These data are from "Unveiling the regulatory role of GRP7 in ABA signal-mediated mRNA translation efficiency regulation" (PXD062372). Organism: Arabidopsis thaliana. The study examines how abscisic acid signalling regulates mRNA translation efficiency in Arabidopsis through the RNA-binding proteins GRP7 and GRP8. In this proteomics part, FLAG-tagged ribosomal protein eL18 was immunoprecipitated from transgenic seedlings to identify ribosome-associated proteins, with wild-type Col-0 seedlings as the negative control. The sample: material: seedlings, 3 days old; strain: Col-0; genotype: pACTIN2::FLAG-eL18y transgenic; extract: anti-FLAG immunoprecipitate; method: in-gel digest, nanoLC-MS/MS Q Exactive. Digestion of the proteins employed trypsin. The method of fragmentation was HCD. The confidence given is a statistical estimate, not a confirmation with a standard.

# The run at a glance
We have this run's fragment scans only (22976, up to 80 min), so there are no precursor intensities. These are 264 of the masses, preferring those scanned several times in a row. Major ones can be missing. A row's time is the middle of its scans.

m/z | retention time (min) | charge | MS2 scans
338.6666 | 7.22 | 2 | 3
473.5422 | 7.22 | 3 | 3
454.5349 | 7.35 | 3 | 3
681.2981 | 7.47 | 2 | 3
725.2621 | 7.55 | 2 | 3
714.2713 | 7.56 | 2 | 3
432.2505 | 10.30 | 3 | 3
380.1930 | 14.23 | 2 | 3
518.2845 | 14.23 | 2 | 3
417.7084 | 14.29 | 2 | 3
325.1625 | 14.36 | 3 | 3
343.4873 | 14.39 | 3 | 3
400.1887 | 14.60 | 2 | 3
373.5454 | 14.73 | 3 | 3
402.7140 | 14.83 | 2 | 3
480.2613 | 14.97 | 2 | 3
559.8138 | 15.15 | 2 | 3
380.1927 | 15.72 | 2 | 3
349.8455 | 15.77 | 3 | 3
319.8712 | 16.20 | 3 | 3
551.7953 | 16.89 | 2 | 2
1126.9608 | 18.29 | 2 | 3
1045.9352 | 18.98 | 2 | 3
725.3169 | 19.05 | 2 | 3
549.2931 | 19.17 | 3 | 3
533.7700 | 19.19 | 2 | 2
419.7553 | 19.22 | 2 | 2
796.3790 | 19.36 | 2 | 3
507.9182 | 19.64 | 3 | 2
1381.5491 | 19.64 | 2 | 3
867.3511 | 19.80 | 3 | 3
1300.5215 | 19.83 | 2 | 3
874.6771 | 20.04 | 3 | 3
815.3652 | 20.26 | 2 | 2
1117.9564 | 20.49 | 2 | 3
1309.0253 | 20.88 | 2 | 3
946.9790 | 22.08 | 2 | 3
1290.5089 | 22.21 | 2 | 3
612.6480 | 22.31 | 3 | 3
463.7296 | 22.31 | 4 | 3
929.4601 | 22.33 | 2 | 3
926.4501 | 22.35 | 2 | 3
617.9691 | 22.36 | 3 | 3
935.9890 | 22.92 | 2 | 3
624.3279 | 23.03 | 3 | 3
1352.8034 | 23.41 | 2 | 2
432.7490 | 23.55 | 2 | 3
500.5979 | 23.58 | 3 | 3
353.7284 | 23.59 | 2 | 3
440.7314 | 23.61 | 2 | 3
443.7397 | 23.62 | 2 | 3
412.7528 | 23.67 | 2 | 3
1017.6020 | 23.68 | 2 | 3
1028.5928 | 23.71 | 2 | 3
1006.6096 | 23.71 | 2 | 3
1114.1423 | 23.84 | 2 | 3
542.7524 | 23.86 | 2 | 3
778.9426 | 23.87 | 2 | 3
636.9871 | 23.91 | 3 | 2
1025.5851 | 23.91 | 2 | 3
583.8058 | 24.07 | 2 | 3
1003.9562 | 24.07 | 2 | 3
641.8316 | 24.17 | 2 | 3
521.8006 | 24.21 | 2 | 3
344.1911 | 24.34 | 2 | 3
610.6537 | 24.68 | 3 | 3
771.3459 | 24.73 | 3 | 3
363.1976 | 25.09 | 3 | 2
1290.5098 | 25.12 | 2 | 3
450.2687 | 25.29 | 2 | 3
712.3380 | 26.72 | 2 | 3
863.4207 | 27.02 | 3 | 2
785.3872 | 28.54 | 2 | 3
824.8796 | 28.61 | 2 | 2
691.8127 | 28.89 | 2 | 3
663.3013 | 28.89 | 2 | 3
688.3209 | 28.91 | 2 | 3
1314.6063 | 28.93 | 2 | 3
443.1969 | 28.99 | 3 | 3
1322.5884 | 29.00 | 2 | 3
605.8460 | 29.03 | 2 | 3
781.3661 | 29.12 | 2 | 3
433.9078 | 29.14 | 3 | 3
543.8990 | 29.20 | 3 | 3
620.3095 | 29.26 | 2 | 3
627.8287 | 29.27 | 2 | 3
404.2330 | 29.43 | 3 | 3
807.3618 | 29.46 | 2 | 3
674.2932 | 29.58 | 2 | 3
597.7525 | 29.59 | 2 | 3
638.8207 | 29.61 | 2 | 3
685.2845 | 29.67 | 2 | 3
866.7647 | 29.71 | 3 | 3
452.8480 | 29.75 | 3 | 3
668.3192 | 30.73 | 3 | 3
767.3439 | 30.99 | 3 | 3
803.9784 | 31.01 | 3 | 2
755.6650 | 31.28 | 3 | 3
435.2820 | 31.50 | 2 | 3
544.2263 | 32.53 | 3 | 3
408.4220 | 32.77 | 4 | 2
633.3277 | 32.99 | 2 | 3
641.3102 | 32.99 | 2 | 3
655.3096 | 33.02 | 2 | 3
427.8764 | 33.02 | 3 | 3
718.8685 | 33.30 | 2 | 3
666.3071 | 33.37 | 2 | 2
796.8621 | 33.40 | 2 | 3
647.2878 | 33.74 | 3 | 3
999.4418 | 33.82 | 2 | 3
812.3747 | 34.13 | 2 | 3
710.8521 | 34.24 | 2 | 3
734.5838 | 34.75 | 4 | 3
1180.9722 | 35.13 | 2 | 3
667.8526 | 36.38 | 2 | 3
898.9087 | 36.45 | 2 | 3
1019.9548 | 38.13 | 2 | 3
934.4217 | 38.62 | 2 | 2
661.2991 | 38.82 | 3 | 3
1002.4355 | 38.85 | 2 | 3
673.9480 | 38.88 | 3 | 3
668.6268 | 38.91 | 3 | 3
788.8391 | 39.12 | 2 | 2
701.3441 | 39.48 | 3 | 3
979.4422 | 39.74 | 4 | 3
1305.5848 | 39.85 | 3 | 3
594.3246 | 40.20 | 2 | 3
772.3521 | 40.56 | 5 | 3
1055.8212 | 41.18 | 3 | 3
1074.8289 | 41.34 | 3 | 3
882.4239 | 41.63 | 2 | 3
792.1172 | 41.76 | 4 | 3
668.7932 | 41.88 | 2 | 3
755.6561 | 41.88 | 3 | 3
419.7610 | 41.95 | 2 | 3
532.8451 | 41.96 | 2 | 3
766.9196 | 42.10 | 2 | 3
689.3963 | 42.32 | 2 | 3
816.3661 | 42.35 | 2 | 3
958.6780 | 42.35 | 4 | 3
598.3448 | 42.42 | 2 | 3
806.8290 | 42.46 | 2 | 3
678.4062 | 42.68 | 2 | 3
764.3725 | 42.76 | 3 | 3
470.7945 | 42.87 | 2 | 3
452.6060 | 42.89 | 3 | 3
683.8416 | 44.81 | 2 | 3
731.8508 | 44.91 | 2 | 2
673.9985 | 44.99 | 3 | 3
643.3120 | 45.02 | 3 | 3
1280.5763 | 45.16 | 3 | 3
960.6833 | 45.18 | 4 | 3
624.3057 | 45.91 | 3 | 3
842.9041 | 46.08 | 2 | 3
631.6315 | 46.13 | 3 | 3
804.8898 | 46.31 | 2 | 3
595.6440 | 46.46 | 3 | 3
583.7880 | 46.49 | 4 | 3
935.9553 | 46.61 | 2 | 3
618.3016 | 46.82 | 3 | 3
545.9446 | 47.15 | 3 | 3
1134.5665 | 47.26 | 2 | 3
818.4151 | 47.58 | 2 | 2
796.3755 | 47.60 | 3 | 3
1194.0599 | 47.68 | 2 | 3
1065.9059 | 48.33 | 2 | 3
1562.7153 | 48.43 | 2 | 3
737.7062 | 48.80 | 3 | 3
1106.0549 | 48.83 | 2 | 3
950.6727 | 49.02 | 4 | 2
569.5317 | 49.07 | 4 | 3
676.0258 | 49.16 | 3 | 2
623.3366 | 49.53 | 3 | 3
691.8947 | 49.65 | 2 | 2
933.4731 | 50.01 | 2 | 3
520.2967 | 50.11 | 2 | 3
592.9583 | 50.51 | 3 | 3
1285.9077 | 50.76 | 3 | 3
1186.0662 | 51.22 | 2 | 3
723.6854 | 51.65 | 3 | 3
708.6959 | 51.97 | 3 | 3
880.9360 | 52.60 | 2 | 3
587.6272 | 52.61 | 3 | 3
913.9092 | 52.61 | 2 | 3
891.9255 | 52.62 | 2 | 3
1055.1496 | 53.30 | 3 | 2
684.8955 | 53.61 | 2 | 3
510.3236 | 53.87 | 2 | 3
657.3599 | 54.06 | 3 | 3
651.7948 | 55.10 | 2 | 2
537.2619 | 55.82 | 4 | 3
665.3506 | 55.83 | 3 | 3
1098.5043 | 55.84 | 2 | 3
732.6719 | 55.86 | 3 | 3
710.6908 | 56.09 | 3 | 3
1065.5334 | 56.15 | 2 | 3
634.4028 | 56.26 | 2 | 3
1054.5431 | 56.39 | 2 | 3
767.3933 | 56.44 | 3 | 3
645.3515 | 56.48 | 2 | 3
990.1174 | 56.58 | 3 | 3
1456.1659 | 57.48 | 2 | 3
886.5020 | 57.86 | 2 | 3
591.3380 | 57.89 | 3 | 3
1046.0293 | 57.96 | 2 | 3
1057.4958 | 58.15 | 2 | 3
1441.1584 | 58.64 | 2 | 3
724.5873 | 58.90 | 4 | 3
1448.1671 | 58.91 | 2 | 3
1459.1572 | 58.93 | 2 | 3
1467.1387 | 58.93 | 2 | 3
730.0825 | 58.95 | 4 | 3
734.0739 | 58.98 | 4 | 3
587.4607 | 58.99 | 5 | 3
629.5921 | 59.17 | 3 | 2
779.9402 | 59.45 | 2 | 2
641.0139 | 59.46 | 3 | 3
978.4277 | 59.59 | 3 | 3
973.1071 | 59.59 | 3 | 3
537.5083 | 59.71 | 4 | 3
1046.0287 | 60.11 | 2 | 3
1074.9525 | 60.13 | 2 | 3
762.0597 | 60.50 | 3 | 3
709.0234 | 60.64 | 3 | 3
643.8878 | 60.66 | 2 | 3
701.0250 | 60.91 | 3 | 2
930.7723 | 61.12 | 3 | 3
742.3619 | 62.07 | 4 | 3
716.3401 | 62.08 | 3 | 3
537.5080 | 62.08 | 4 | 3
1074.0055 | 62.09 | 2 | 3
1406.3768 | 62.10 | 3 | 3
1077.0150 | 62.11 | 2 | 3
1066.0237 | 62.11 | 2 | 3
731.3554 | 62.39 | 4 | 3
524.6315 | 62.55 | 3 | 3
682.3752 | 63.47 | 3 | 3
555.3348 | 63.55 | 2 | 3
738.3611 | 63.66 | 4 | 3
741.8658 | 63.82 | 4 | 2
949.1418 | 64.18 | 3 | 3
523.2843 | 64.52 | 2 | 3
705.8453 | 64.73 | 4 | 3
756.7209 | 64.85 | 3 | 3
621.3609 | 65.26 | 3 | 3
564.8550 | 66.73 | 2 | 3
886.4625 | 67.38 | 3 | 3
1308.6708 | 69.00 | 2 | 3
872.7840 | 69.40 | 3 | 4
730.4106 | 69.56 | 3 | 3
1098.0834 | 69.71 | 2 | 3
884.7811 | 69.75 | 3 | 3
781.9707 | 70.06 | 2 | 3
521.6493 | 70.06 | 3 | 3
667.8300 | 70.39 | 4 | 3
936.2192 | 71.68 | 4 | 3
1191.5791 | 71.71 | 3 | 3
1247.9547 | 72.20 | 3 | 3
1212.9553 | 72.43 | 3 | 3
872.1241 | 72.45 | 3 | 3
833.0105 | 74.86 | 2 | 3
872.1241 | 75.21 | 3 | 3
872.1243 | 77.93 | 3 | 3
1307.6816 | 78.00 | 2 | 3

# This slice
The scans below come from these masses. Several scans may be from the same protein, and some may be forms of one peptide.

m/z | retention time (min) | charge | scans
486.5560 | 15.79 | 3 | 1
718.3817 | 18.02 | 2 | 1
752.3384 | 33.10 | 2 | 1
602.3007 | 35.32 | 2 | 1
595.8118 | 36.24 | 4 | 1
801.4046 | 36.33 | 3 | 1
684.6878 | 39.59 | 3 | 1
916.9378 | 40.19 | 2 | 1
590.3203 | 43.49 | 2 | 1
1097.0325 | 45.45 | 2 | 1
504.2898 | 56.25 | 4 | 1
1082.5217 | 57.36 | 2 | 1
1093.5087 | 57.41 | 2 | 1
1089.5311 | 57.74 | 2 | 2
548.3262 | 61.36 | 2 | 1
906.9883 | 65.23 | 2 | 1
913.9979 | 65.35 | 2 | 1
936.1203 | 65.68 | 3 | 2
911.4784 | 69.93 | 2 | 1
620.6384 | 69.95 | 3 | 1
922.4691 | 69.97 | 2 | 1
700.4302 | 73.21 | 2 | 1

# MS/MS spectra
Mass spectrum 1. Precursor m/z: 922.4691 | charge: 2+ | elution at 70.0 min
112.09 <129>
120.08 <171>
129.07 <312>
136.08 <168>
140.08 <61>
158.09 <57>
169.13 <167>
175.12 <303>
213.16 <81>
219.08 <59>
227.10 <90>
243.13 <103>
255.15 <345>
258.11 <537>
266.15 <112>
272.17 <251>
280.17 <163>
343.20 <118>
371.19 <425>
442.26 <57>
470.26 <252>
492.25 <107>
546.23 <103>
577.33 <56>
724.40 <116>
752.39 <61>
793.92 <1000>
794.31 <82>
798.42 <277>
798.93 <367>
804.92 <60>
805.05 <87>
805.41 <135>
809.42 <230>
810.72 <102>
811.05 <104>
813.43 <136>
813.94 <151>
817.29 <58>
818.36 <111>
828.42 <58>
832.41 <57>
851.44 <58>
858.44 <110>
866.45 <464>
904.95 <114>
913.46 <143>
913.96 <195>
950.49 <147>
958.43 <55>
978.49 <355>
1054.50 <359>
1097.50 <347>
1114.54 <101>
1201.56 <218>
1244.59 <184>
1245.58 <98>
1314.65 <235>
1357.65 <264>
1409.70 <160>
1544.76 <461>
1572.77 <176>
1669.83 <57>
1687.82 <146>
Proposed peptide: GAELVLFPEGFIGGYPR and a sodium ion in place of a proton (+21.982 Da), position not fixed by the fragments 90%
Assignments: 112.09 is imm. R-NH3, 120.08 is imm. F, 129.07 is b2+, 136.08 is imm. Y, 158.09 is y1-NH3+, 175.12 is y1+, 213.16 is internal-LV, 243.13 is internal-EL, 255.15 is y2-NH3+, 258.11 is b3+, 272.17 is y2+, 343.20 is a4+, 371.19 is b4+, 442.26 is a5+, 470.26 is b5+, 492.25 is y4+, 793.92 is y14++, 809.42 is y7+, 858.44 is y15++, 866.45 is y8+, 913.46 is parent-H2O++, 913.96 is parent-NH3++, 950.49 is a9+, 978.49 is b9+, 1097.50 is y10-NH3+, 1114.54 is y10+, 1357.65 is y12-NH3+, 1409.70 is b14+, 1544.76 is a15+, 1572.77 is b15+, 1669.83 is b16+

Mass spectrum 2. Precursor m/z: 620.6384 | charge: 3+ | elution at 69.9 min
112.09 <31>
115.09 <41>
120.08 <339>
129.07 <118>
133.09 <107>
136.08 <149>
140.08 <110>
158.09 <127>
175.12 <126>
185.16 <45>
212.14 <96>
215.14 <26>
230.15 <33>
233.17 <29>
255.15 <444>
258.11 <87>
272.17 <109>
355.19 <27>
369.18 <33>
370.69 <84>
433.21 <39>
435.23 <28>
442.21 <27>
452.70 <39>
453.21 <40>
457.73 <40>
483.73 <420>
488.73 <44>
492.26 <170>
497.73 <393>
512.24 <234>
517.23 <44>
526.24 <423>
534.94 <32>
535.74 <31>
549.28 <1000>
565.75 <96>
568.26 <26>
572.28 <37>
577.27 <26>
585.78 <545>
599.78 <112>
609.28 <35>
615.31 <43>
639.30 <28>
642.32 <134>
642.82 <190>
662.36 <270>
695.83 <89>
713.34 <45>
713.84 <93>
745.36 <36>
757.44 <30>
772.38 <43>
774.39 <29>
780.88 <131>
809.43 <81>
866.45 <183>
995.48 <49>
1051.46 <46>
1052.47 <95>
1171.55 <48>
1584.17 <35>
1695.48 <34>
Compared with scan 1, the neutral mass is about 15.97 Da heavier. The peaks in common include scan 1's b2+, b3+, y1+, y2+, y4+, y7+ and y8+.
Proposed peptide: GAELVLFPEGFIGGYPR and a calcium ion in place of two protons (+37.947 Da), position not fixed by the fragments 90%
Assignments: 112.09 is imm. R-NH3, 120.08 is imm. F, 129.07 is b2+, 136.08 is imm. Y, 158.09 is y1-NH3+, 175.12 is y1+, 255.15 is y2-NH3+, 258.11 is b3+, 272.17 is y2+, 435.23 is y3+, 492.26 is y4+, 517.23 is y9++, 534.94 is y14+++, 549.28 is y5+, 565.75 is y10++, 639.30 is y11++, 662.36 is y6+, 695.83 is y12++, 745.36 is y13++, 809.43 is y7+, 866.45 is y8+, 1051.46 is b10+

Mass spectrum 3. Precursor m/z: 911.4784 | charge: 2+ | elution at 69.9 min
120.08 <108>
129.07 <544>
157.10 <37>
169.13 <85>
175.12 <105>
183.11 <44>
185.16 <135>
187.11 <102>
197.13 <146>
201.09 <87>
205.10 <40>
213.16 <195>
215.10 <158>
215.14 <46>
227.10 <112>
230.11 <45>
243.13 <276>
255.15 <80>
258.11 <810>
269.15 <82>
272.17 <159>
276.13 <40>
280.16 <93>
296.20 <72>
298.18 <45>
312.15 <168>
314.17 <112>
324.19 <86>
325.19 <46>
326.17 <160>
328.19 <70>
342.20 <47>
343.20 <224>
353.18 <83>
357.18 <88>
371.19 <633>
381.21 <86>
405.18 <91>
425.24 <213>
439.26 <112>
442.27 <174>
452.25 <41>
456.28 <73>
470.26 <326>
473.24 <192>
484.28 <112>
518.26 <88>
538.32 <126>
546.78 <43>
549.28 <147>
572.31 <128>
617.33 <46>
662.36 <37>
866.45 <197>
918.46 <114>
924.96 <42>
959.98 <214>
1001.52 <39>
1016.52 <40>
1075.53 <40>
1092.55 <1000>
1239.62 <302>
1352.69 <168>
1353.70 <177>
Compared with scan 1, this peptide measures about 21.98 Da lighter. Recurring here: scan 1's b2+, b3+, b4+, b5+, y1+, y2+ and y8+. Shifted by that mass: that scan's y10+ to 1092.55.
Proposed peptide: GAELVLFPEGFIGGYPR 99%
Assignments: 120.08 is imm. F, 129.07 is b2+, 175.12 is y1+, 185.16 is internal-LV-CO, 201.09 is internal-AE, 205.10 is internal-GF, 213.16 is internal-LV, 215.14 is internal-EL-CO, 227.10 is internal-PE, 230.11 is a3+, 243.13 is internal-EL, 255.15 is y2-NH3+, 258.11 is b3+, 272.17 is y2+, 314.17 is internal-AEL, 324.19 is internal-ELV-H2O, 342.20 is internal-ELV, 343.20 is a4+, 353.18 is b4-H2O+, 371.19 is b4+, 442.27 is a5+, 452.25 is b5-H2O+, 470.26 is b5+, 546.78 is y10++, 549.28 is y5+, 662.36 is y6+, 866.45 is y8+, 1075.53 is y10-NH3+, 1092.55 is y10+, 1239.62 is y11+, 1352.69 is y12+, 1353.70 is y12+ isotope

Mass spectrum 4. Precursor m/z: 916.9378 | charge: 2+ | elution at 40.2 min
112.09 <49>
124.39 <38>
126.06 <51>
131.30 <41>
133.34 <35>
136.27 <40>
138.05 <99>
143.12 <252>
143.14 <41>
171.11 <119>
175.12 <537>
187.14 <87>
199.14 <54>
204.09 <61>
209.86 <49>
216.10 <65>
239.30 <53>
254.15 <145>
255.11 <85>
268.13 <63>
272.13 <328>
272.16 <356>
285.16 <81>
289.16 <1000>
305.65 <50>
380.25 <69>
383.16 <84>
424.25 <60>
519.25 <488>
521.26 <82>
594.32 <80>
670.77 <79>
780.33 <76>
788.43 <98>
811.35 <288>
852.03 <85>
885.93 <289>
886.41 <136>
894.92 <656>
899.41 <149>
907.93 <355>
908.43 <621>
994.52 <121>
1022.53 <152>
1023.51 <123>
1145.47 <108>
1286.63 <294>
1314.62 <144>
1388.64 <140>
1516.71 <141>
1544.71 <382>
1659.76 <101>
Proposed peptide: GITINTATVEYETENR with a sodium ion in place of a proton (+21.982 Da); the site is not settled 30%
Assignments: 112.09 is imm. R-NH3, 143.12 is a2+, 171.11 is b2+, 175.12 is y1+, 216.10 is internal-NT, 254.15 is b3-H2O+, 272.13 is y2-NH3+, 272.16 is b3+, 289.16 is y2+, 519.25 is y4+, 811.35 is y6+, 907.93 is parent-H2O++, 908.43 is parent-NH3++, 994.52 is a10+, 1022.53 is b10+, 1145.47 is y9-NH3+, 1286.63 is a12+, 1314.62 is b12+, 1516.71 is a14+, 1544.71 is b14+

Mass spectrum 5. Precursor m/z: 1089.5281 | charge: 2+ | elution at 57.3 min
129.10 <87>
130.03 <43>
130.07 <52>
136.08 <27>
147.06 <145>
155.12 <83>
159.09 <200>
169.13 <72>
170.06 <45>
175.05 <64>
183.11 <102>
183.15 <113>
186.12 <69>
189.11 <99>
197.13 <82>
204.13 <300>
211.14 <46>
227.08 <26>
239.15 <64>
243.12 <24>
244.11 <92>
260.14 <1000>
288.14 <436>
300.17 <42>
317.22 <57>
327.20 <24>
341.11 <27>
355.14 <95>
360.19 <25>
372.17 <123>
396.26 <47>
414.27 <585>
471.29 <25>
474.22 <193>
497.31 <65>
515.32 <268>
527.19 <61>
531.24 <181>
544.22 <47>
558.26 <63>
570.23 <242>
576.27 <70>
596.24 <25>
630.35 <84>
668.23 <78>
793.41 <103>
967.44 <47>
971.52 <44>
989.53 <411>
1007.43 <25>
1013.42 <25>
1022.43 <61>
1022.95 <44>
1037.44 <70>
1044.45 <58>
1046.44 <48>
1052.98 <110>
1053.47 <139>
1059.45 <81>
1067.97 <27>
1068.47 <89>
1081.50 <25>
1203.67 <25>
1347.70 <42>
Proposed peptide: C(+71.04)IWGQGDGSTIPVYDTPIGK 75%
Assignments: 129.10 is y1-H2O+, 136.08 is imm. Y, 147.06 is a1+, 159.09 is imm. W, 169.13 is internal-PV-CO, 183.15 is internal-IP-CO, 186.12 is y2-H2O+, 197.13 is internal-PV, 204.13 is y2+, 211.14 is internal-IP, 244.11 is internal-WG, 260.14 is a2+, 288.14 is b2+, 300.17 is internal-IW, 317.22 is y3+, 360.19 is internal-PVY, 372.17 is internal-WGQ, 396.26 is y4-H2O+, 414.27 is y4+, 474.22 is b3+, 497.31 is y5-H2O+, 515.32 is y5+, 531.24 is b4+, 576.27 is internal-PVYDT, 630.35 is y6+, 793.41 is y7+, 971.52 is y9-H2O+, 989.53 is y9+, 1203.67 is y11+, 1347.70 is y13+

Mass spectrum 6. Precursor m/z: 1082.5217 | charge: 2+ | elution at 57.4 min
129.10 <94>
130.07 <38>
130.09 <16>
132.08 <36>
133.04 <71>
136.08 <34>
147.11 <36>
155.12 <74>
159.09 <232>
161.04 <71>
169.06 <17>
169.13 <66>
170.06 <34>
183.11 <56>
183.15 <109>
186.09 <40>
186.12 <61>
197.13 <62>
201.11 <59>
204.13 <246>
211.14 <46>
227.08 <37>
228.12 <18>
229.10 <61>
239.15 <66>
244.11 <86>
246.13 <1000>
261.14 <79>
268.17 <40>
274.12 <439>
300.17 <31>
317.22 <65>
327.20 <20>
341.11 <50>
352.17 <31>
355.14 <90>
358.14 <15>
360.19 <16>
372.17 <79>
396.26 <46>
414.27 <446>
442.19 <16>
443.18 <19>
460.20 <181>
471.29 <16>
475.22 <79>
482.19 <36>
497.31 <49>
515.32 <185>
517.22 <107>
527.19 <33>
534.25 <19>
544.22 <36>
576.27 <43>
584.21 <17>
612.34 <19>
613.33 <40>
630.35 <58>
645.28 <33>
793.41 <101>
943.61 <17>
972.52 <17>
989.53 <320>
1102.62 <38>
Proposed peptide: C(+57.02)IWGQGDGSTIPVYDTPIGK 99%
Assignments: 129.10 is y1-H2O+, 130.09 is y1-NH3+, 133.04 is a1+, 136.08 is imm. Y, 147.11 is y1+, 159.09 is imm. W, 169.13 is internal-PV-CO, 183.15 is internal-IP-CO, 186.09 is internal-GQ, 186.12 is y2-H2O+, 197.13 is internal-PV, 204.13 is y2+, 211.14 is internal-IP, 244.11 is internal-WG, 246.13 is a2+, 268.17 is internal-PIG, 274.12 is b2+, 300.17 is internal-IW, 317.22 is y3+, 358.14 is internal-GQGD, 360.19 is internal-PVY, 372.17 is internal-WGQ, 396.26 is y4-H2O+, 414.27 is y4+, 442.19 is b3-H2O+, 460.20 is b3+, 475.22 is internal-PVYD, 497.31 is y5-H2O+, 515.32 is y5+, 517.22 is b4+, 576.27 is internal-PVYDT, 612.34 is y6-H2O+, 630.35 is y6+, 645.28 is b5+, 793.41 is y7+, 989.53 is y9+, 1102.62 is y10+

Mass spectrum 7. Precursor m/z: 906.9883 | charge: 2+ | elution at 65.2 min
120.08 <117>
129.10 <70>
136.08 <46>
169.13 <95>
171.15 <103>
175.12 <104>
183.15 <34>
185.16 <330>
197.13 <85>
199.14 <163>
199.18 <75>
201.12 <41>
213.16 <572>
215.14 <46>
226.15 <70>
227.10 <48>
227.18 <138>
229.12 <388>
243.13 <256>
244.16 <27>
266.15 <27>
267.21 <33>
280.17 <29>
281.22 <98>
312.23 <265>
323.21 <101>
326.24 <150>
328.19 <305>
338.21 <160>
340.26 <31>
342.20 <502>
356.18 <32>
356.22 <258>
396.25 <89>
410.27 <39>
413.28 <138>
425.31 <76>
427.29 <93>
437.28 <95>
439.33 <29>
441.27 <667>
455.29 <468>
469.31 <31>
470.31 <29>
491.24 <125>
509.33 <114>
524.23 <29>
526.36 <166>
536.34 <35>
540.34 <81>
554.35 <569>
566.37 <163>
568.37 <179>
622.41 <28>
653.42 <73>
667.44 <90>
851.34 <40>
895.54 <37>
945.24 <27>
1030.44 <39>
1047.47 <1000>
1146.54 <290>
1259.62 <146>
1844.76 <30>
Proposed peptide: IVVELIVPVAC(+57.02)EQGMR 99%
Assignments: 169.13 is internal-VP-CO, 171.15 is internal-VV-CO, 175.12 is y1+, 185.16 is a2+, 197.13 is internal-VP, 199.14 is internal-VV, 199.18 is internal-LI-CO, 201.12 is internal-VE-CO, 213.16 is b2+, 215.14 is internal-EL-CO, 227.18 is internal-LI, 229.12 is internal-VE, 243.13 is internal-EL, 312.23 is b3+, 326.24 is internal-LIV, 328.19 is internal-VVE, 338.21 is internal-ELI-H2O, 342.20 is internal-VEL, 356.22 is internal-ELI, 413.28 is a4+, 441.27 is b4+, 455.29 is internal-VELI, 491.24 is y4+, 524.23 is y9++, 526.36 is a5+, 536.34 is b5-H2O+, 554.35 is b5+, 667.44 is b6+, 851.34 is y7+, 1030.44 is y9-NH3+, 1047.47 is y9+, 1146.54 is y10+, 1259.62 is y11+

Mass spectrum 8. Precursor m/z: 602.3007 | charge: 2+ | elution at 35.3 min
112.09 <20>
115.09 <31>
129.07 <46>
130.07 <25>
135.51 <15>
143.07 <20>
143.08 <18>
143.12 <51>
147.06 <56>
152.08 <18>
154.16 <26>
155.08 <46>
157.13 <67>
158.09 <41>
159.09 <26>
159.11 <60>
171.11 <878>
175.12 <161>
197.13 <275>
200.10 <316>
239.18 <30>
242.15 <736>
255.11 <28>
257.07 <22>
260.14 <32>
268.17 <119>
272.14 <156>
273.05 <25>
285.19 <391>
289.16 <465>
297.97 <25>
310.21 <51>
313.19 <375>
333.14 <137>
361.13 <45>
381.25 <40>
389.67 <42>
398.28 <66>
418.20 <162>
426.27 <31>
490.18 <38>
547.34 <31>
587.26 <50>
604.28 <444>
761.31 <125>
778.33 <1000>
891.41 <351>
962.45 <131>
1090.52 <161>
Proposed peptide: LGAAIC(+71.04)WENR 70%; else IGAAIC(+71.04)WENR 15%
I/L variants: identical fragment masses.
Assignments, assuming the first: 112.09 is imm. R-NH3, 115.09 is internal-AA-CO, 129.07 is internal-GA, 143.08 is internal-AA, 143.12 is a2+, 158.09 is y1-NH3+, 159.09 is imm. W, 171.11 is b2+, 175.12 is y1+, 200.10 is internal-GAA, 242.15 is b3+, 272.14 is y2-NH3+, 285.19 is a4+, 289.16 is y2+, 313.19 is b4+, 333.14 is internal-C(+71.04)W-CO, 361.13 is internal-C(+71.04)W, 389.67 is y5++, 398.28 is a5+, 418.20 is y3+, 426.27 is b5+, 587.26 is y4-NH3+, 604.28 is y4+, 761.31 is y5-NH3+, 778.33 is y5+, 891.41 is y6+, 962.45 is y7+, 1090.52 is y9+

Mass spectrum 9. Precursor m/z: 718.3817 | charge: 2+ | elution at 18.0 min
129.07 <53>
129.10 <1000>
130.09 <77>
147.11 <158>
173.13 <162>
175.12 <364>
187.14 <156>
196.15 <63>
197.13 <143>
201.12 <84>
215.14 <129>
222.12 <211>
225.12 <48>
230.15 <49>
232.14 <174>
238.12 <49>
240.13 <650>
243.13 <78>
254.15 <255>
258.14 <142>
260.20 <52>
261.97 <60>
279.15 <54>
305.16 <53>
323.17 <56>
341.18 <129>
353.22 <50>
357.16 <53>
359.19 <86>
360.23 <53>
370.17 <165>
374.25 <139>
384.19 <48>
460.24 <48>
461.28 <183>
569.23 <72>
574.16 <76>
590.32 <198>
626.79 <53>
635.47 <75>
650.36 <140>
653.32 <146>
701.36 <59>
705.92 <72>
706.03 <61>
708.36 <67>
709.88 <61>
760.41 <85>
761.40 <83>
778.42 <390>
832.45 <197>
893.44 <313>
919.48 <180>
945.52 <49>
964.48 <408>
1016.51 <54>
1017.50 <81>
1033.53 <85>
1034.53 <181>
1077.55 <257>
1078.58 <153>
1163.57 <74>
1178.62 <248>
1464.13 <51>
Proposed peptide: EKTLADQFEAKR 99%
Assignments: 175.12 is y1+, 230.15 is a2+, 240.13 is b2-H2O+, 258.14 is b2+, 341.18 is b3-H2O+, 359.19 is b3+, 374.25 is y3+, 650.36 is y5+, 709.88 is parent-NH3++, 760.41 is y6-H2O+, 761.40 is y6-NH3+, 778.42 is y6+, 893.44 is y7+, 964.48 is y8+, 1178.62 is y10+
Probable second peptide in the scan: ASLENSLEETKGR (2+), giving 232.14 is y2+, 360.23 is y3+, 461.28 is y4+, 590.32 is y5+, 832.45 is y7+, 919.48 is y8+, 1033.53 is y9+

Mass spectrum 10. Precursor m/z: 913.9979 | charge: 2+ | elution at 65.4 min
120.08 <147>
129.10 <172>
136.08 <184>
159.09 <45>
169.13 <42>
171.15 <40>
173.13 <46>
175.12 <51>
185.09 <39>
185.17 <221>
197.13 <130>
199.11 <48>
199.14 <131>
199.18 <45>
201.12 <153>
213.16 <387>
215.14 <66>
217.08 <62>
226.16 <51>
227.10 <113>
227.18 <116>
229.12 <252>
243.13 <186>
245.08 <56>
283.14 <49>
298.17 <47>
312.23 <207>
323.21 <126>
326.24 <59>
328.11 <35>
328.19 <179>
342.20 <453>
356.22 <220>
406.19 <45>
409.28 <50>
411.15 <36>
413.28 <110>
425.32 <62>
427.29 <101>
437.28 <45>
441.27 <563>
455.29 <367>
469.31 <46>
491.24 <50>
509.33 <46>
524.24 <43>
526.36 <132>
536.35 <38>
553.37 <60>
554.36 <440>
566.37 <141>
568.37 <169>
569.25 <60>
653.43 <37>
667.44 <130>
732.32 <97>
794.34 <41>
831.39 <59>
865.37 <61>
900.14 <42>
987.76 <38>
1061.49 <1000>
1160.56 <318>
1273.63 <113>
Against scan 7, this peptide measures about 14.02 Da heavier. Shared peaks include that scan's b2+, b3+, b4+, b5+, b6+, y1+ and y4+. Moved by the same mass: that scan's y7+ to 865.37, y9+ to 1061.49, y10+ to 1160.56, y11+ to 1273.63.
Proposed peptide: IVVELIVPVAC(+57.02)E(+14.02)QGMR 90%
Assignments: 169.13 is internal-VP-CO, 171.15 is internal-VV-CO, 175.12 is y1+, 185.17 is a2+, 197.13 is internal-VP, 199.14 is internal-VV, 199.18 is internal-LI-CO, 201.12 is internal-VE-CO, 213.16 is b2+, 215.14 is internal-EL-CO, 227.18 is internal-LI, 229.12 is internal-VE, 243.13 is internal-EL, 312.23 is b3+, 326.24 is internal-LIV, 328.19 is internal-VVE, 342.20 is internal-VEL, 356.22 is internal-ELI, 409.28 is internal-IVPV, 413.28 is a4+, 441.27 is b4+, 455.29 is internal-VELI, 491.24 is y4+, 526.36 is a5+, 536.35 is b5-H2O+, 554.36 is b5+, 667.44 is b6+, 794.34 is y6+, 865.37 is y7+, 1061.49 is y9+, 1160.56 is y10+, 1273.63 is y11+

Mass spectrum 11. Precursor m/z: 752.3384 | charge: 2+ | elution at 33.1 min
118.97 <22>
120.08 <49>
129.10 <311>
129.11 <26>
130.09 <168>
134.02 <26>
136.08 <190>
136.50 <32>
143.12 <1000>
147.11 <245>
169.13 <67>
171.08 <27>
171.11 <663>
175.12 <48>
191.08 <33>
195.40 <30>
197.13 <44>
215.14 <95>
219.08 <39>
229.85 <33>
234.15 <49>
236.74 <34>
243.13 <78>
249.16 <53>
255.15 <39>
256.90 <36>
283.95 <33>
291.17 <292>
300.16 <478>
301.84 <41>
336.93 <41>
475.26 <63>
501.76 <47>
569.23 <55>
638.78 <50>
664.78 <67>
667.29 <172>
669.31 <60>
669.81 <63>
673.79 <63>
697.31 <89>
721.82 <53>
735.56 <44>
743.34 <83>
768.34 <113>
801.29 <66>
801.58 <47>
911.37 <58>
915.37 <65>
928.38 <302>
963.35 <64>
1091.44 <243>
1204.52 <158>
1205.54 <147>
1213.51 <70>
Proposed peptide: GIELYC(+57.02)APTADGSK plus a sodium ion in place of a proton (+21.982 Da), site not determined 90%
Assignments: 129.10 is y1-H2O+, 130.09 is y1-NH3+, 136.08 is imm. Y, 143.12 is a2+, 147.11 is y1+, 171.11 is b2+, 215.14 is internal-IE-CO, 234.15 is y2+, 243.13 is internal-IE, 291.17 is y3+, 300.16 is b3+, 667.29 is y12++, 697.31 is y7+, 743.34 is parent-H2O++, 928.38 is y9+, 1091.44 is y10+, 1204.52 is y11+, 1213.51 is b11+

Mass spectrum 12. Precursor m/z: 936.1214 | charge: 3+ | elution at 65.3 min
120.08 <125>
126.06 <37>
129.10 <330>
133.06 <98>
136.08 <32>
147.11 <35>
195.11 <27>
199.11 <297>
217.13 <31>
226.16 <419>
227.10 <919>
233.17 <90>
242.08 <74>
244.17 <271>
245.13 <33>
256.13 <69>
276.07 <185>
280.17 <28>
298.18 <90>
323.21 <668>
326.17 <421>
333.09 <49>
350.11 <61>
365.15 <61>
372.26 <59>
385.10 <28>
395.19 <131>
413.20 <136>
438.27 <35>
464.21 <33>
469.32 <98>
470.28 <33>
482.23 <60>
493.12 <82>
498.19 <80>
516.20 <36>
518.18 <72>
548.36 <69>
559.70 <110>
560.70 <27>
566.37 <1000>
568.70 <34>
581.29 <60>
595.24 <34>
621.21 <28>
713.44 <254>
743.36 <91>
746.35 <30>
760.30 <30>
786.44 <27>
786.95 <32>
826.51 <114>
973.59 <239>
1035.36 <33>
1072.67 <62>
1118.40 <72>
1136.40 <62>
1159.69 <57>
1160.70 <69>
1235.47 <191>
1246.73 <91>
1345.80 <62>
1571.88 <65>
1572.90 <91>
Proposed peptide: unassigned

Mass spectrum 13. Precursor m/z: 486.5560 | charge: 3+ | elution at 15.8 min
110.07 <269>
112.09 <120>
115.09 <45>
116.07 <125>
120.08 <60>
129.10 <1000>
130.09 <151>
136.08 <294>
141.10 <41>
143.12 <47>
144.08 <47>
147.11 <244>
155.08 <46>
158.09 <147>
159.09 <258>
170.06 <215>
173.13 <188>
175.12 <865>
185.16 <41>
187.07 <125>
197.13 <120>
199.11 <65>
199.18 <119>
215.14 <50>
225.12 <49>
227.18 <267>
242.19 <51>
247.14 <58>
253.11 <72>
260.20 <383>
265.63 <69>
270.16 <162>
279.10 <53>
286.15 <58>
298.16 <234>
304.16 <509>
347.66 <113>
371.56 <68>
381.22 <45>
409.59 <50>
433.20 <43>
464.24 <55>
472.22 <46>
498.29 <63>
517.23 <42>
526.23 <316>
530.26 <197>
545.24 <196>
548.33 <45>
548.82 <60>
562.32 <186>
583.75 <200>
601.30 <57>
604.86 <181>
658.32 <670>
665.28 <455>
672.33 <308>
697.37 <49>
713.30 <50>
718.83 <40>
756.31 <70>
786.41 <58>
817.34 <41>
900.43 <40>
Proposed peptide: KYDEIDAAPEER, carrying a sodium ion in place of a proton (+21.982 Da) at an undetermined site 90%
Assignments: 112.09 is imm. R-NH3, 136.08 is imm. Y, 158.09 is y1-NH3+, 175.12 is y1+, 265.63 is y4++, 286.15 is y2-H2O+, 304.16 is y2+, 433.20 is y3+, 517.23 is y9-H2O++, 526.23 is y9++, 530.26 is y4+, 583.75 is y10++, 601.30 is y5+, 665.28 is y11++, 672.33 is y6+

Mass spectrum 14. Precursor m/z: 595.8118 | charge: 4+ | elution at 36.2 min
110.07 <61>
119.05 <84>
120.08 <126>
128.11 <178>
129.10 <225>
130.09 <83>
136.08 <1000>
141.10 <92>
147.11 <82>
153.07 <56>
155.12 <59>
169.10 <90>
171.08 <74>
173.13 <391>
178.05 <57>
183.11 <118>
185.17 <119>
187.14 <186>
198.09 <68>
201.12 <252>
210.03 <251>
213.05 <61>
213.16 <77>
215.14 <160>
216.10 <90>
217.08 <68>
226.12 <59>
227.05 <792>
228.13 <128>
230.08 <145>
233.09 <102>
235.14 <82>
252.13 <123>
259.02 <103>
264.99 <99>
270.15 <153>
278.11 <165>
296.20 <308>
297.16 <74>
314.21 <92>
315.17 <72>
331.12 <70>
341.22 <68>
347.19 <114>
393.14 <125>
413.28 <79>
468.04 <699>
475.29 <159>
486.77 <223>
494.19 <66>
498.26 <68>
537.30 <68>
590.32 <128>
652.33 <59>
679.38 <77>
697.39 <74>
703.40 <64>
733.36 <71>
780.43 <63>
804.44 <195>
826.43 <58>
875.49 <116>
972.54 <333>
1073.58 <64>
Proposed peptide: VTIVQSSTVYNDTPATIDKAEK 50%; else VTIVQSSTVYNDTPATLDKAEK 50%
I/L variants: identical fragment masses.
Assignments, assuming the first: 129.10 is y1-H2O+, 130.09 is y1-NH3+, 136.08 is imm. Y, 141.10 is internal-PA-CO, 147.11 is y1+, 169.10 is internal-PA, 173.13 is a2+, 183.11 is b2-H2O+, 185.17 is internal-IV-CO, 187.14 is internal-TI-CO, 198.09 is internal-QS-H2O, 201.12 is b2+, 213.16 is internal-IV, 215.14 is internal-TI, 216.10 is internal-QS, 217.08 is internal-DT, 228.13 is internal-VQ, 230.08 is internal-ND, 252.13 is internal-TPA-H2O, 270.15 is internal-TPA, 278.11 is internal-YN, 296.20 is b3-H2O+, 297.16 is internal-VQS-H2O, 314.21 is b3+, 315.17 is internal-VQS, 331.12 is internal-NDT, 341.22 is internal-IVQ, 347.19 is y3+, 393.14 is internal-YND, 413.28 is b4+, 475.29 is y4+, 486.77 is y9++, 494.19 is internal-YNDT, 498.26 is internal-PATID, 537.30 is y10++, 590.32 is y5+, 697.39 is b7-H2O+, 703.40 is y6+, 733.36 is y13++, 804.44 is y7+, 875.49 is y8+, 972.54 is y9+, 1073.58 is y10+

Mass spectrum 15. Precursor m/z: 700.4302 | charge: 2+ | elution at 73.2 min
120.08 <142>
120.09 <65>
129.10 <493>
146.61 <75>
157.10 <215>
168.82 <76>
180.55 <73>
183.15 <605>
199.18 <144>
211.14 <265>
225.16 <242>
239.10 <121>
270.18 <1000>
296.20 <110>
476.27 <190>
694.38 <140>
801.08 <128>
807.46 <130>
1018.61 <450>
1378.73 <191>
Proposed peptide: GVILPIIFASLEK 90%
Assignments: 120.08 is imm. F, 129.10 is a2+, 157.10 is b2+, 183.15 is internal-LP-CO, 211.14 is internal-LP, 270.18 is b3+, 476.27 is y4+, 694.38 is y6+, 807.46 is y7+

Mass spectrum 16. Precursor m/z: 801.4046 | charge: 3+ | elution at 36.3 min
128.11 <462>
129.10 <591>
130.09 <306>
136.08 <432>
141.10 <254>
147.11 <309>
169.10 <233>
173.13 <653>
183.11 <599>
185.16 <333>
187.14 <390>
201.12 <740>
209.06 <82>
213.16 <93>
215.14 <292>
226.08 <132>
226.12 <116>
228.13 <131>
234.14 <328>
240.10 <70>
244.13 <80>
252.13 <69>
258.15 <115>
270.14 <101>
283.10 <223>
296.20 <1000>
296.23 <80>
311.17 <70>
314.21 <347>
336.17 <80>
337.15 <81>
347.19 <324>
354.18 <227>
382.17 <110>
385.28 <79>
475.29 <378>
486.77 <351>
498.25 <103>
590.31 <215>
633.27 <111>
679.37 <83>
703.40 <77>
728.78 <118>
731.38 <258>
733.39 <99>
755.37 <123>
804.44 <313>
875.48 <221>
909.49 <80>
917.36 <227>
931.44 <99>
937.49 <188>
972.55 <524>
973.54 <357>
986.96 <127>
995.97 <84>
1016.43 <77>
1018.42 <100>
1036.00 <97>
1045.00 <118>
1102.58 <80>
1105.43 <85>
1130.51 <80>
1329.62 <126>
Proposed peptide: VTIVQSSTVYNDTPATIDKAEK, carrying a sodium ion in place of a proton (+21.982 Da) at an undetermined site 70%; else VTIVQSSTVYNDTPATLDKAEK and a sodium ion in place of a proton (+21.982 Da), position not fixed by the fragments 15%
I/L variants: identical fragment masses.
Assignments, assuming the first: 129.10 is y1-H2O+, 130.09 is y1-NH3+, 136.08 is imm. Y, 141.10 is internal-PA-CO, 147.11 is y1+, 169.10 is internal-PA, 173.13 is a2+, 183.11 is b2-H2O+, 185.16 is internal-IV-CO, 187.14 is internal-TI-CO, 201.12 is b2+, 213.16 is internal-IV, 215.14 is internal-TI, 228.13 is internal-VQ, 244.13 is internal-DK, 252.13 is internal-TPA-H2O, 258.15 is y2-H2O+, 270.14 is internal-TPA, 296.20 is b3-H2O+, 314.21 is b3+, 347.19 is y3+, 475.29 is y4+, 486.77 is y9++, 498.25 is internal-PATID, 590.31 is y5+, 703.40 is y6+, 804.44 is y7+, 875.48 is y8+, 931.44 is y17++, 986.96 is y18-NH3++, 1036.00 is y19-H2O++, 1045.00 is y19++, 1329.62 is b12+

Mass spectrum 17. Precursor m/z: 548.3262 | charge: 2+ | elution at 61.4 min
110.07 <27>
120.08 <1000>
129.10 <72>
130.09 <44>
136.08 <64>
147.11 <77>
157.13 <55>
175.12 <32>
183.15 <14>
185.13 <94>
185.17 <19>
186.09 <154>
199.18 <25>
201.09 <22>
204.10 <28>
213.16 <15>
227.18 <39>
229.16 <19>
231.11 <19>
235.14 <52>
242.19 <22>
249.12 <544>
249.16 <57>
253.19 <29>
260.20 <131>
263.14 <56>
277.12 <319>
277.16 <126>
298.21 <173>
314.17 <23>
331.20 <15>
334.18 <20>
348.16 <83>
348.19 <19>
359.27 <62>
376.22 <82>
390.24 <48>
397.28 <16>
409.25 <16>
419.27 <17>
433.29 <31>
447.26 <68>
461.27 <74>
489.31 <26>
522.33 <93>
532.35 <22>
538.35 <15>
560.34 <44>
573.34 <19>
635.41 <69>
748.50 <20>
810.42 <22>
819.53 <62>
Proposed peptide: FEAIIYVLK 99%
Assignments: 120.08 is imm. F, 129.10 is y1-H2O+, 130.09 is y1-NH3+, 136.08 is imm. Y, 147.11 is y1+, 157.13 is internal-AI-CO, 185.13 is internal-AI, 185.17 is internal-VL-CO, 199.18 is internal-II-CO, 201.09 is internal-EA, 213.16 is internal-VL, 227.18 is internal-II, 235.14 is internal-YV-CO, 242.19 is y2-H2O+, 249.12 is a2+, 249.16 is internal-IY-CO, 260.20 is y2+, 263.14 is internal-YV, 277.12 is b2+, 277.16 is internal-IY, 298.21 is internal-AII, 314.17 is internal-EAI, 348.16 is b3+, 359.27 is y3+, 376.22 is internal-IYV, 390.24 is internal-IIY, 461.27 is internal-AIIY, 489.31 is internal-IIYV, 522.33 is y4+, 635.41 is y5+, 748.50 is y6+, 819.53 is y7+

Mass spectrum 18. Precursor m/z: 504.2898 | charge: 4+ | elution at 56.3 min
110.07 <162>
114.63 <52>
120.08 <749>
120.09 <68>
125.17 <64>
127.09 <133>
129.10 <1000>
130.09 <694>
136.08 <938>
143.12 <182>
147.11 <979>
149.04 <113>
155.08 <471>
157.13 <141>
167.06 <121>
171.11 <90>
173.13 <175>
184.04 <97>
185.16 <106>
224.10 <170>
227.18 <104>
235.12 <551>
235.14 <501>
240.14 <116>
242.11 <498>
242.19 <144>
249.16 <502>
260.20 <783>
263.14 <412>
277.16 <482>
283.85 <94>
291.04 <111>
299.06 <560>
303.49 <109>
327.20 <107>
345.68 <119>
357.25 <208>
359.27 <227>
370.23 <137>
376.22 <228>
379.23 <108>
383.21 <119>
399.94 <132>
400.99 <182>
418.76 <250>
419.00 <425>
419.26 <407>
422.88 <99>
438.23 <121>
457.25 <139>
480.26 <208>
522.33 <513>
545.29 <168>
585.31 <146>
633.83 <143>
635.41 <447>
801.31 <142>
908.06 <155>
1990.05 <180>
Against scan 17, this peptide measures about 918.49 Da heavier. Shared peaks include that scan's y1+, y2+, y3+, y4+ and y5+.
Proposed peptide: PGSITPHTKFEAIIYVLK 99%
Assignments: 110.07 is imm. H, 120.08 is imm. F, 127.09 is a2+, 129.10 is y1-H2O+, 130.09 is y1-NH3+, 136.08 is imm. Y, 147.11 is y1+, 155.08 is b2+, 224.10 is b3-H2O+, 227.18 is internal-II, 235.12 is internal-PH, 235.14 is internal-YV-CO, 242.11 is b3+, 242.19 is y2-H2O+, 249.16 is internal-IY-CO, 260.20 is y2+, 263.14 is internal-YV, 277.16 is internal-IY, 345.68 is b7++, 359.27 is y3+, 376.22 is internal-IYV, 422.88 is b12+++, 438.23 is b5-H2O+, 522.33 is y4+, 633.83 is b12++, 635.41 is y5+

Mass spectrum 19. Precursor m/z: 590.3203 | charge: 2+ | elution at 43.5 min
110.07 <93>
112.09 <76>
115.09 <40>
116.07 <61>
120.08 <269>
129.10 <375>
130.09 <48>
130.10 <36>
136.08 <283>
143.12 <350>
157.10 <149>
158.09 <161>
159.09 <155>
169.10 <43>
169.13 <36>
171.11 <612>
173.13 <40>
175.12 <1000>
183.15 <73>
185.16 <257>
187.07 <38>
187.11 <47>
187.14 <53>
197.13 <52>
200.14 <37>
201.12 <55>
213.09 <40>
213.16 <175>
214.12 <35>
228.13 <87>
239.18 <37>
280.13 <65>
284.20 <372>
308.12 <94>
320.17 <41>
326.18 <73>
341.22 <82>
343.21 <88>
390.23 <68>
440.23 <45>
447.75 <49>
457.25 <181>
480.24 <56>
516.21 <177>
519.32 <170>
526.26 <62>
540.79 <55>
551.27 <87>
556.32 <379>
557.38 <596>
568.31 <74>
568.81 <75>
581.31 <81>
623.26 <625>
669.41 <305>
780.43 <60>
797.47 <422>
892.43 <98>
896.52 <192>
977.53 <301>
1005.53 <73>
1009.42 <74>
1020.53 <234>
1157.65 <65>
Proposed peptide: VGETVDLVGLR plus a sodium ion in place of a proton (+21.982 Da), site not determined 90%
Assignments: 112.09 is imm. R-NH3, 129.10 is a2+, 157.10 is b2+, 158.09 is y1-NH3+, 175.12 is y1+, 280.13 is a3+, 308.12 is b3+, 540.79 is y10++, 557.38 is y5+, 581.31 is parent-H2O++, 623.26 is b6+, 892.43 is b9+, 977.53 is a10+, 1005.53 is b10+

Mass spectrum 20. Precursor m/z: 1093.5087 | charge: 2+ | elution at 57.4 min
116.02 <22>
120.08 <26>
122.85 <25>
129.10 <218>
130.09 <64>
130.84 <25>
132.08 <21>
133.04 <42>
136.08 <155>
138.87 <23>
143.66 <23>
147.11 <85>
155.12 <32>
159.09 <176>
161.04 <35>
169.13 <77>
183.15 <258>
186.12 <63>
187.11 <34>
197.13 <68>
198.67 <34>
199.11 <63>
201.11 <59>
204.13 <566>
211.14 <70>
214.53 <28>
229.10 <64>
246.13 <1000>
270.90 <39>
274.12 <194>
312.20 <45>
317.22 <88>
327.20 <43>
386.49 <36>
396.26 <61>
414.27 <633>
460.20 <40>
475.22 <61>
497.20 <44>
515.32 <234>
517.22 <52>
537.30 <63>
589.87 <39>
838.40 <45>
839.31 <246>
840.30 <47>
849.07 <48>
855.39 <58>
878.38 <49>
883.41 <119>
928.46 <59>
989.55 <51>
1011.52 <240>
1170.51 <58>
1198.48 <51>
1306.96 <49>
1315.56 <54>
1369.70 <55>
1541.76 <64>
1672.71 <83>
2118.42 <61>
Relative to scan 6, this peptide measures about 21.97 Da heavier. Recurring here: scan 6's b2+, b3+, b4+, y1+, y2+, y3+, y4+ and y5+. Moved by the same mass: scan 6's y9+ to 1011.52.
Proposed peptide: C(+57.02)IWGQGDGSTIPVYDTPIGK with a sodium ion in place of a proton (+21.982 Da); the site is not settled 90%
Assignments: 129.10 is y1-H2O+, 130.09 is y1-NH3+, 133.04 is a1+, 136.08 is imm. Y, 147.11 is y1+, 159.09 is imm. W, 169.13 is internal-PV-CO, 183.15 is internal-IP-CO, 186.12 is y2-H2O+, 187.11 is y2-NH3+, 197.13 is internal-PV, 199.11 is internal-TP, 204.13 is y2+, 211.14 is internal-IP, 246.13 is a2+, 274.12 is b2+, 312.20 is internal-TIP, 317.22 is y3+, 396.26 is y4-H2O+, 414.27 is y4+, 460.20 is b3+, 497.20 is internal-PVYD(+21.98), 515.32 is y5+, 517.22 is b4+, 1011.52 is y9+, 1369.70 is y13+, 1541.76 is y15+

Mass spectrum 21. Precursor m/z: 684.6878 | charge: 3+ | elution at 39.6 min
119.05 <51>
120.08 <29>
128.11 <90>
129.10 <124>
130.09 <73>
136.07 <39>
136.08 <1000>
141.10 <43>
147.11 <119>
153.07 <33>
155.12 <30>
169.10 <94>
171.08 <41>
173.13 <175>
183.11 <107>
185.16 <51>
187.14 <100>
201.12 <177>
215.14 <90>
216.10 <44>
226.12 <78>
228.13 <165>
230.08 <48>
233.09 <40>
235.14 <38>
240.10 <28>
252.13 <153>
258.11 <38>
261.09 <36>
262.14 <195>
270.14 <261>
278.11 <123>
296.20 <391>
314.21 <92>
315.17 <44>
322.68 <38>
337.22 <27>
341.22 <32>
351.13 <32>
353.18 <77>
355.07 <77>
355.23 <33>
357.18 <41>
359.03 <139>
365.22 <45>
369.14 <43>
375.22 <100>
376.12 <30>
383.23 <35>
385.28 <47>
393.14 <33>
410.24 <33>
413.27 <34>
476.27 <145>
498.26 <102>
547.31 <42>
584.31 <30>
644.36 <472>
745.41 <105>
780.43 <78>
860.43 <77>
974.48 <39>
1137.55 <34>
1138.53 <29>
Proposed peptide: VTIVQSSTVYNDTPATIDK 50%; else VTIVQSSTVYNDTPATLDK 50%
I/L variants: identical fragment masses.
Assignments, assuming the first: 129.10 is y1-H2O+, 130.09 is y1-NH3+, 136.08 is imm. Y, 141.10 is internal-PA-CO, 147.11 is y1+, 169.10 is internal-PA, 173.13 is a2+, 183.11 is b2-H2O+, 187.14 is internal-TI-CO, 201.12 is b2+, 215.14 is internal-TI, 216.10 is internal-QS, 228.13 is internal-VQ, 230.08 is internal-ND, 252.13 is internal-TPA-H2O, 262.14 is y2+, 270.14 is internal-TPA, 278.11 is internal-YN, 296.20 is b3-H2O+, 314.21 is b3+, 315.17 is internal-VQS, 322.68 is y6++, 341.22 is internal-IVQ, 375.22 is y3+, 383.23 is internal-PATI, 385.28 is a4+, 393.14 is internal-YND, 413.27 is b4+, 476.27 is y4+, 498.26 is internal-PATID, 547.31 is y5+, 644.36 is y6+, 745.41 is y7+, 860.43 is y8+, 974.48 is y9+, 1137.55 is y10+

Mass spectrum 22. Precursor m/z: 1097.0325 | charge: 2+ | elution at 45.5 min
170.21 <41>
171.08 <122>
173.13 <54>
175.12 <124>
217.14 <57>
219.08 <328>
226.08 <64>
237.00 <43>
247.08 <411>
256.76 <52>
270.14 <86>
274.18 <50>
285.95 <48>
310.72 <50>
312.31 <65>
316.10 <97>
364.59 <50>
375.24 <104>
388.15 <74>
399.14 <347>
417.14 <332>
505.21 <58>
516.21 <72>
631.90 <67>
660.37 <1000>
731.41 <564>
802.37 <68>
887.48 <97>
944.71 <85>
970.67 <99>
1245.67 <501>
Proposed peptide: DMSTVQNATPFNGVAPSTTVR 90%
Assignments: 175.12 is y1+, 219.08 is a2+, 247.08 is b2+, 270.14 is internal-ATP, 274.18 is y2+, 316.10 is b3-H2O+, 375.24 is y3+, 417.14 is b4-H2O+, 516.21 is b5-H2O+, 660.37 is y6+, 731.41 is y7+, 1245.67 is y12+

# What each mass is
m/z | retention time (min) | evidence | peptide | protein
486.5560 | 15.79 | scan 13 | KYDEIDAAPEER with a sodium ion in place of a proton (+21.982 Da); the site is not settled | TUFA
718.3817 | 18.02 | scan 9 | EKTLADQFEAKR | RPL19B
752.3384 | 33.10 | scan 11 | GIELYC(+57.02)APTADGSK plus a sodium ion in place of a proton (+21.982 Da), site not determined | NIT1 (or a close relative)
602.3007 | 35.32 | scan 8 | LGAAIC(+71.04)WENR (I or L uncertain) | NIT1 (or a close relative)
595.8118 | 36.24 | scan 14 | VTIVQSSTVYNDTPATIDKAEK (I or L uncertain) | NIT1 (or a close relative)
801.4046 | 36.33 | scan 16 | VTIVQSSTVYNDTPATIDKAEK and a sodium ion in place of a proton (+21.982 Da), position not fixed by the fragments (I or L uncertain) | NIT1 (or a close relative)
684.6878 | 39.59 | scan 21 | VTIVQSSTVYNDTPATIDK (I or L uncertain) | NIT1 (or a close relative)
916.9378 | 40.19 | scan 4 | GITINTATVEYETENR and a sodium ion in place of a proton (+21.982 Da), position not fixed by the fragments (only a guess) | TUFA, if the peptide is right
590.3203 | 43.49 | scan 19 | VGETVDLVGLR and a sodium ion in place of a proton (+21.982 Da), position not fixed by the fragments | TUFA
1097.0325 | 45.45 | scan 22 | DMSTVQNATPFNGVAPSTTVR | NIT1
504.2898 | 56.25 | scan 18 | PGSITPHTKFEAIIYVLK | TUFA
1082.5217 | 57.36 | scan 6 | C(+57.02)IWGQGDGSTIPVYDTPIGK | NIT1 (or a close relative)
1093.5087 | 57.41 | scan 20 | C(+57.02)IWGQGDGSTIPVYDTPIGK and a sodium ion in place of a proton (+21.982 Da), position not fixed by the fragments | NIT1 (or a close relative)
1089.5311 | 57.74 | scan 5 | C(+71.04)IWGQGDGSTIPVYDTPIGK (uncertain) | NIT1 (or a close relative), if the peptide is right
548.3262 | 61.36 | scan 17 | FEAIIYVLK | TUFA
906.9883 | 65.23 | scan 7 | IVVELIVPVAC(+57.02)EQGMR | TUFA
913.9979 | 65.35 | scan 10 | IVVELIVPVAC(+57.02)E(+14.02)QGMR | TUFA
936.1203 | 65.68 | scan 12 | unknown | -
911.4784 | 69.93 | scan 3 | GAELVLFPEGFIGGYPR | NIT1
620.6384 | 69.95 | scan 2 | GAELVLFPEGFIGGYPR and a calcium ion in place of two protons (+37.947 Da), position not fixed by the fragments | NIT1
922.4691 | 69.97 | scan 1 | GAELVLFPEGFIGGYPR plus a sodium ion in place of a proton (+21.982 Da), site not determined | NIT1
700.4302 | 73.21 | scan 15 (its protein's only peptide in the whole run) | GVILPIIFASLEK | B'ALPHA (rests on one peptide)

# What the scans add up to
- Scans 1, 2, 3, 6, 8, 11, 14, 16, 20, 21 and 22: 7 peptides of Nitrilase 1 (NIT1, P32961). These scans cover residues 6-48, 57-73, 161-190 and 202-215 of its 346 residues. 5 of the peptides could also come from a close relative. Scan 5 may belong here too.
- Scans 7, 10, 13, 17, 18 and 19: 5 peptides of Elongation factor Tu, chloroplastic (TUFA, P17745). These scans cover residues 113-124, 316-326, 373-390 and 441-456 of its 476 residues. Scan 4 may belong here too.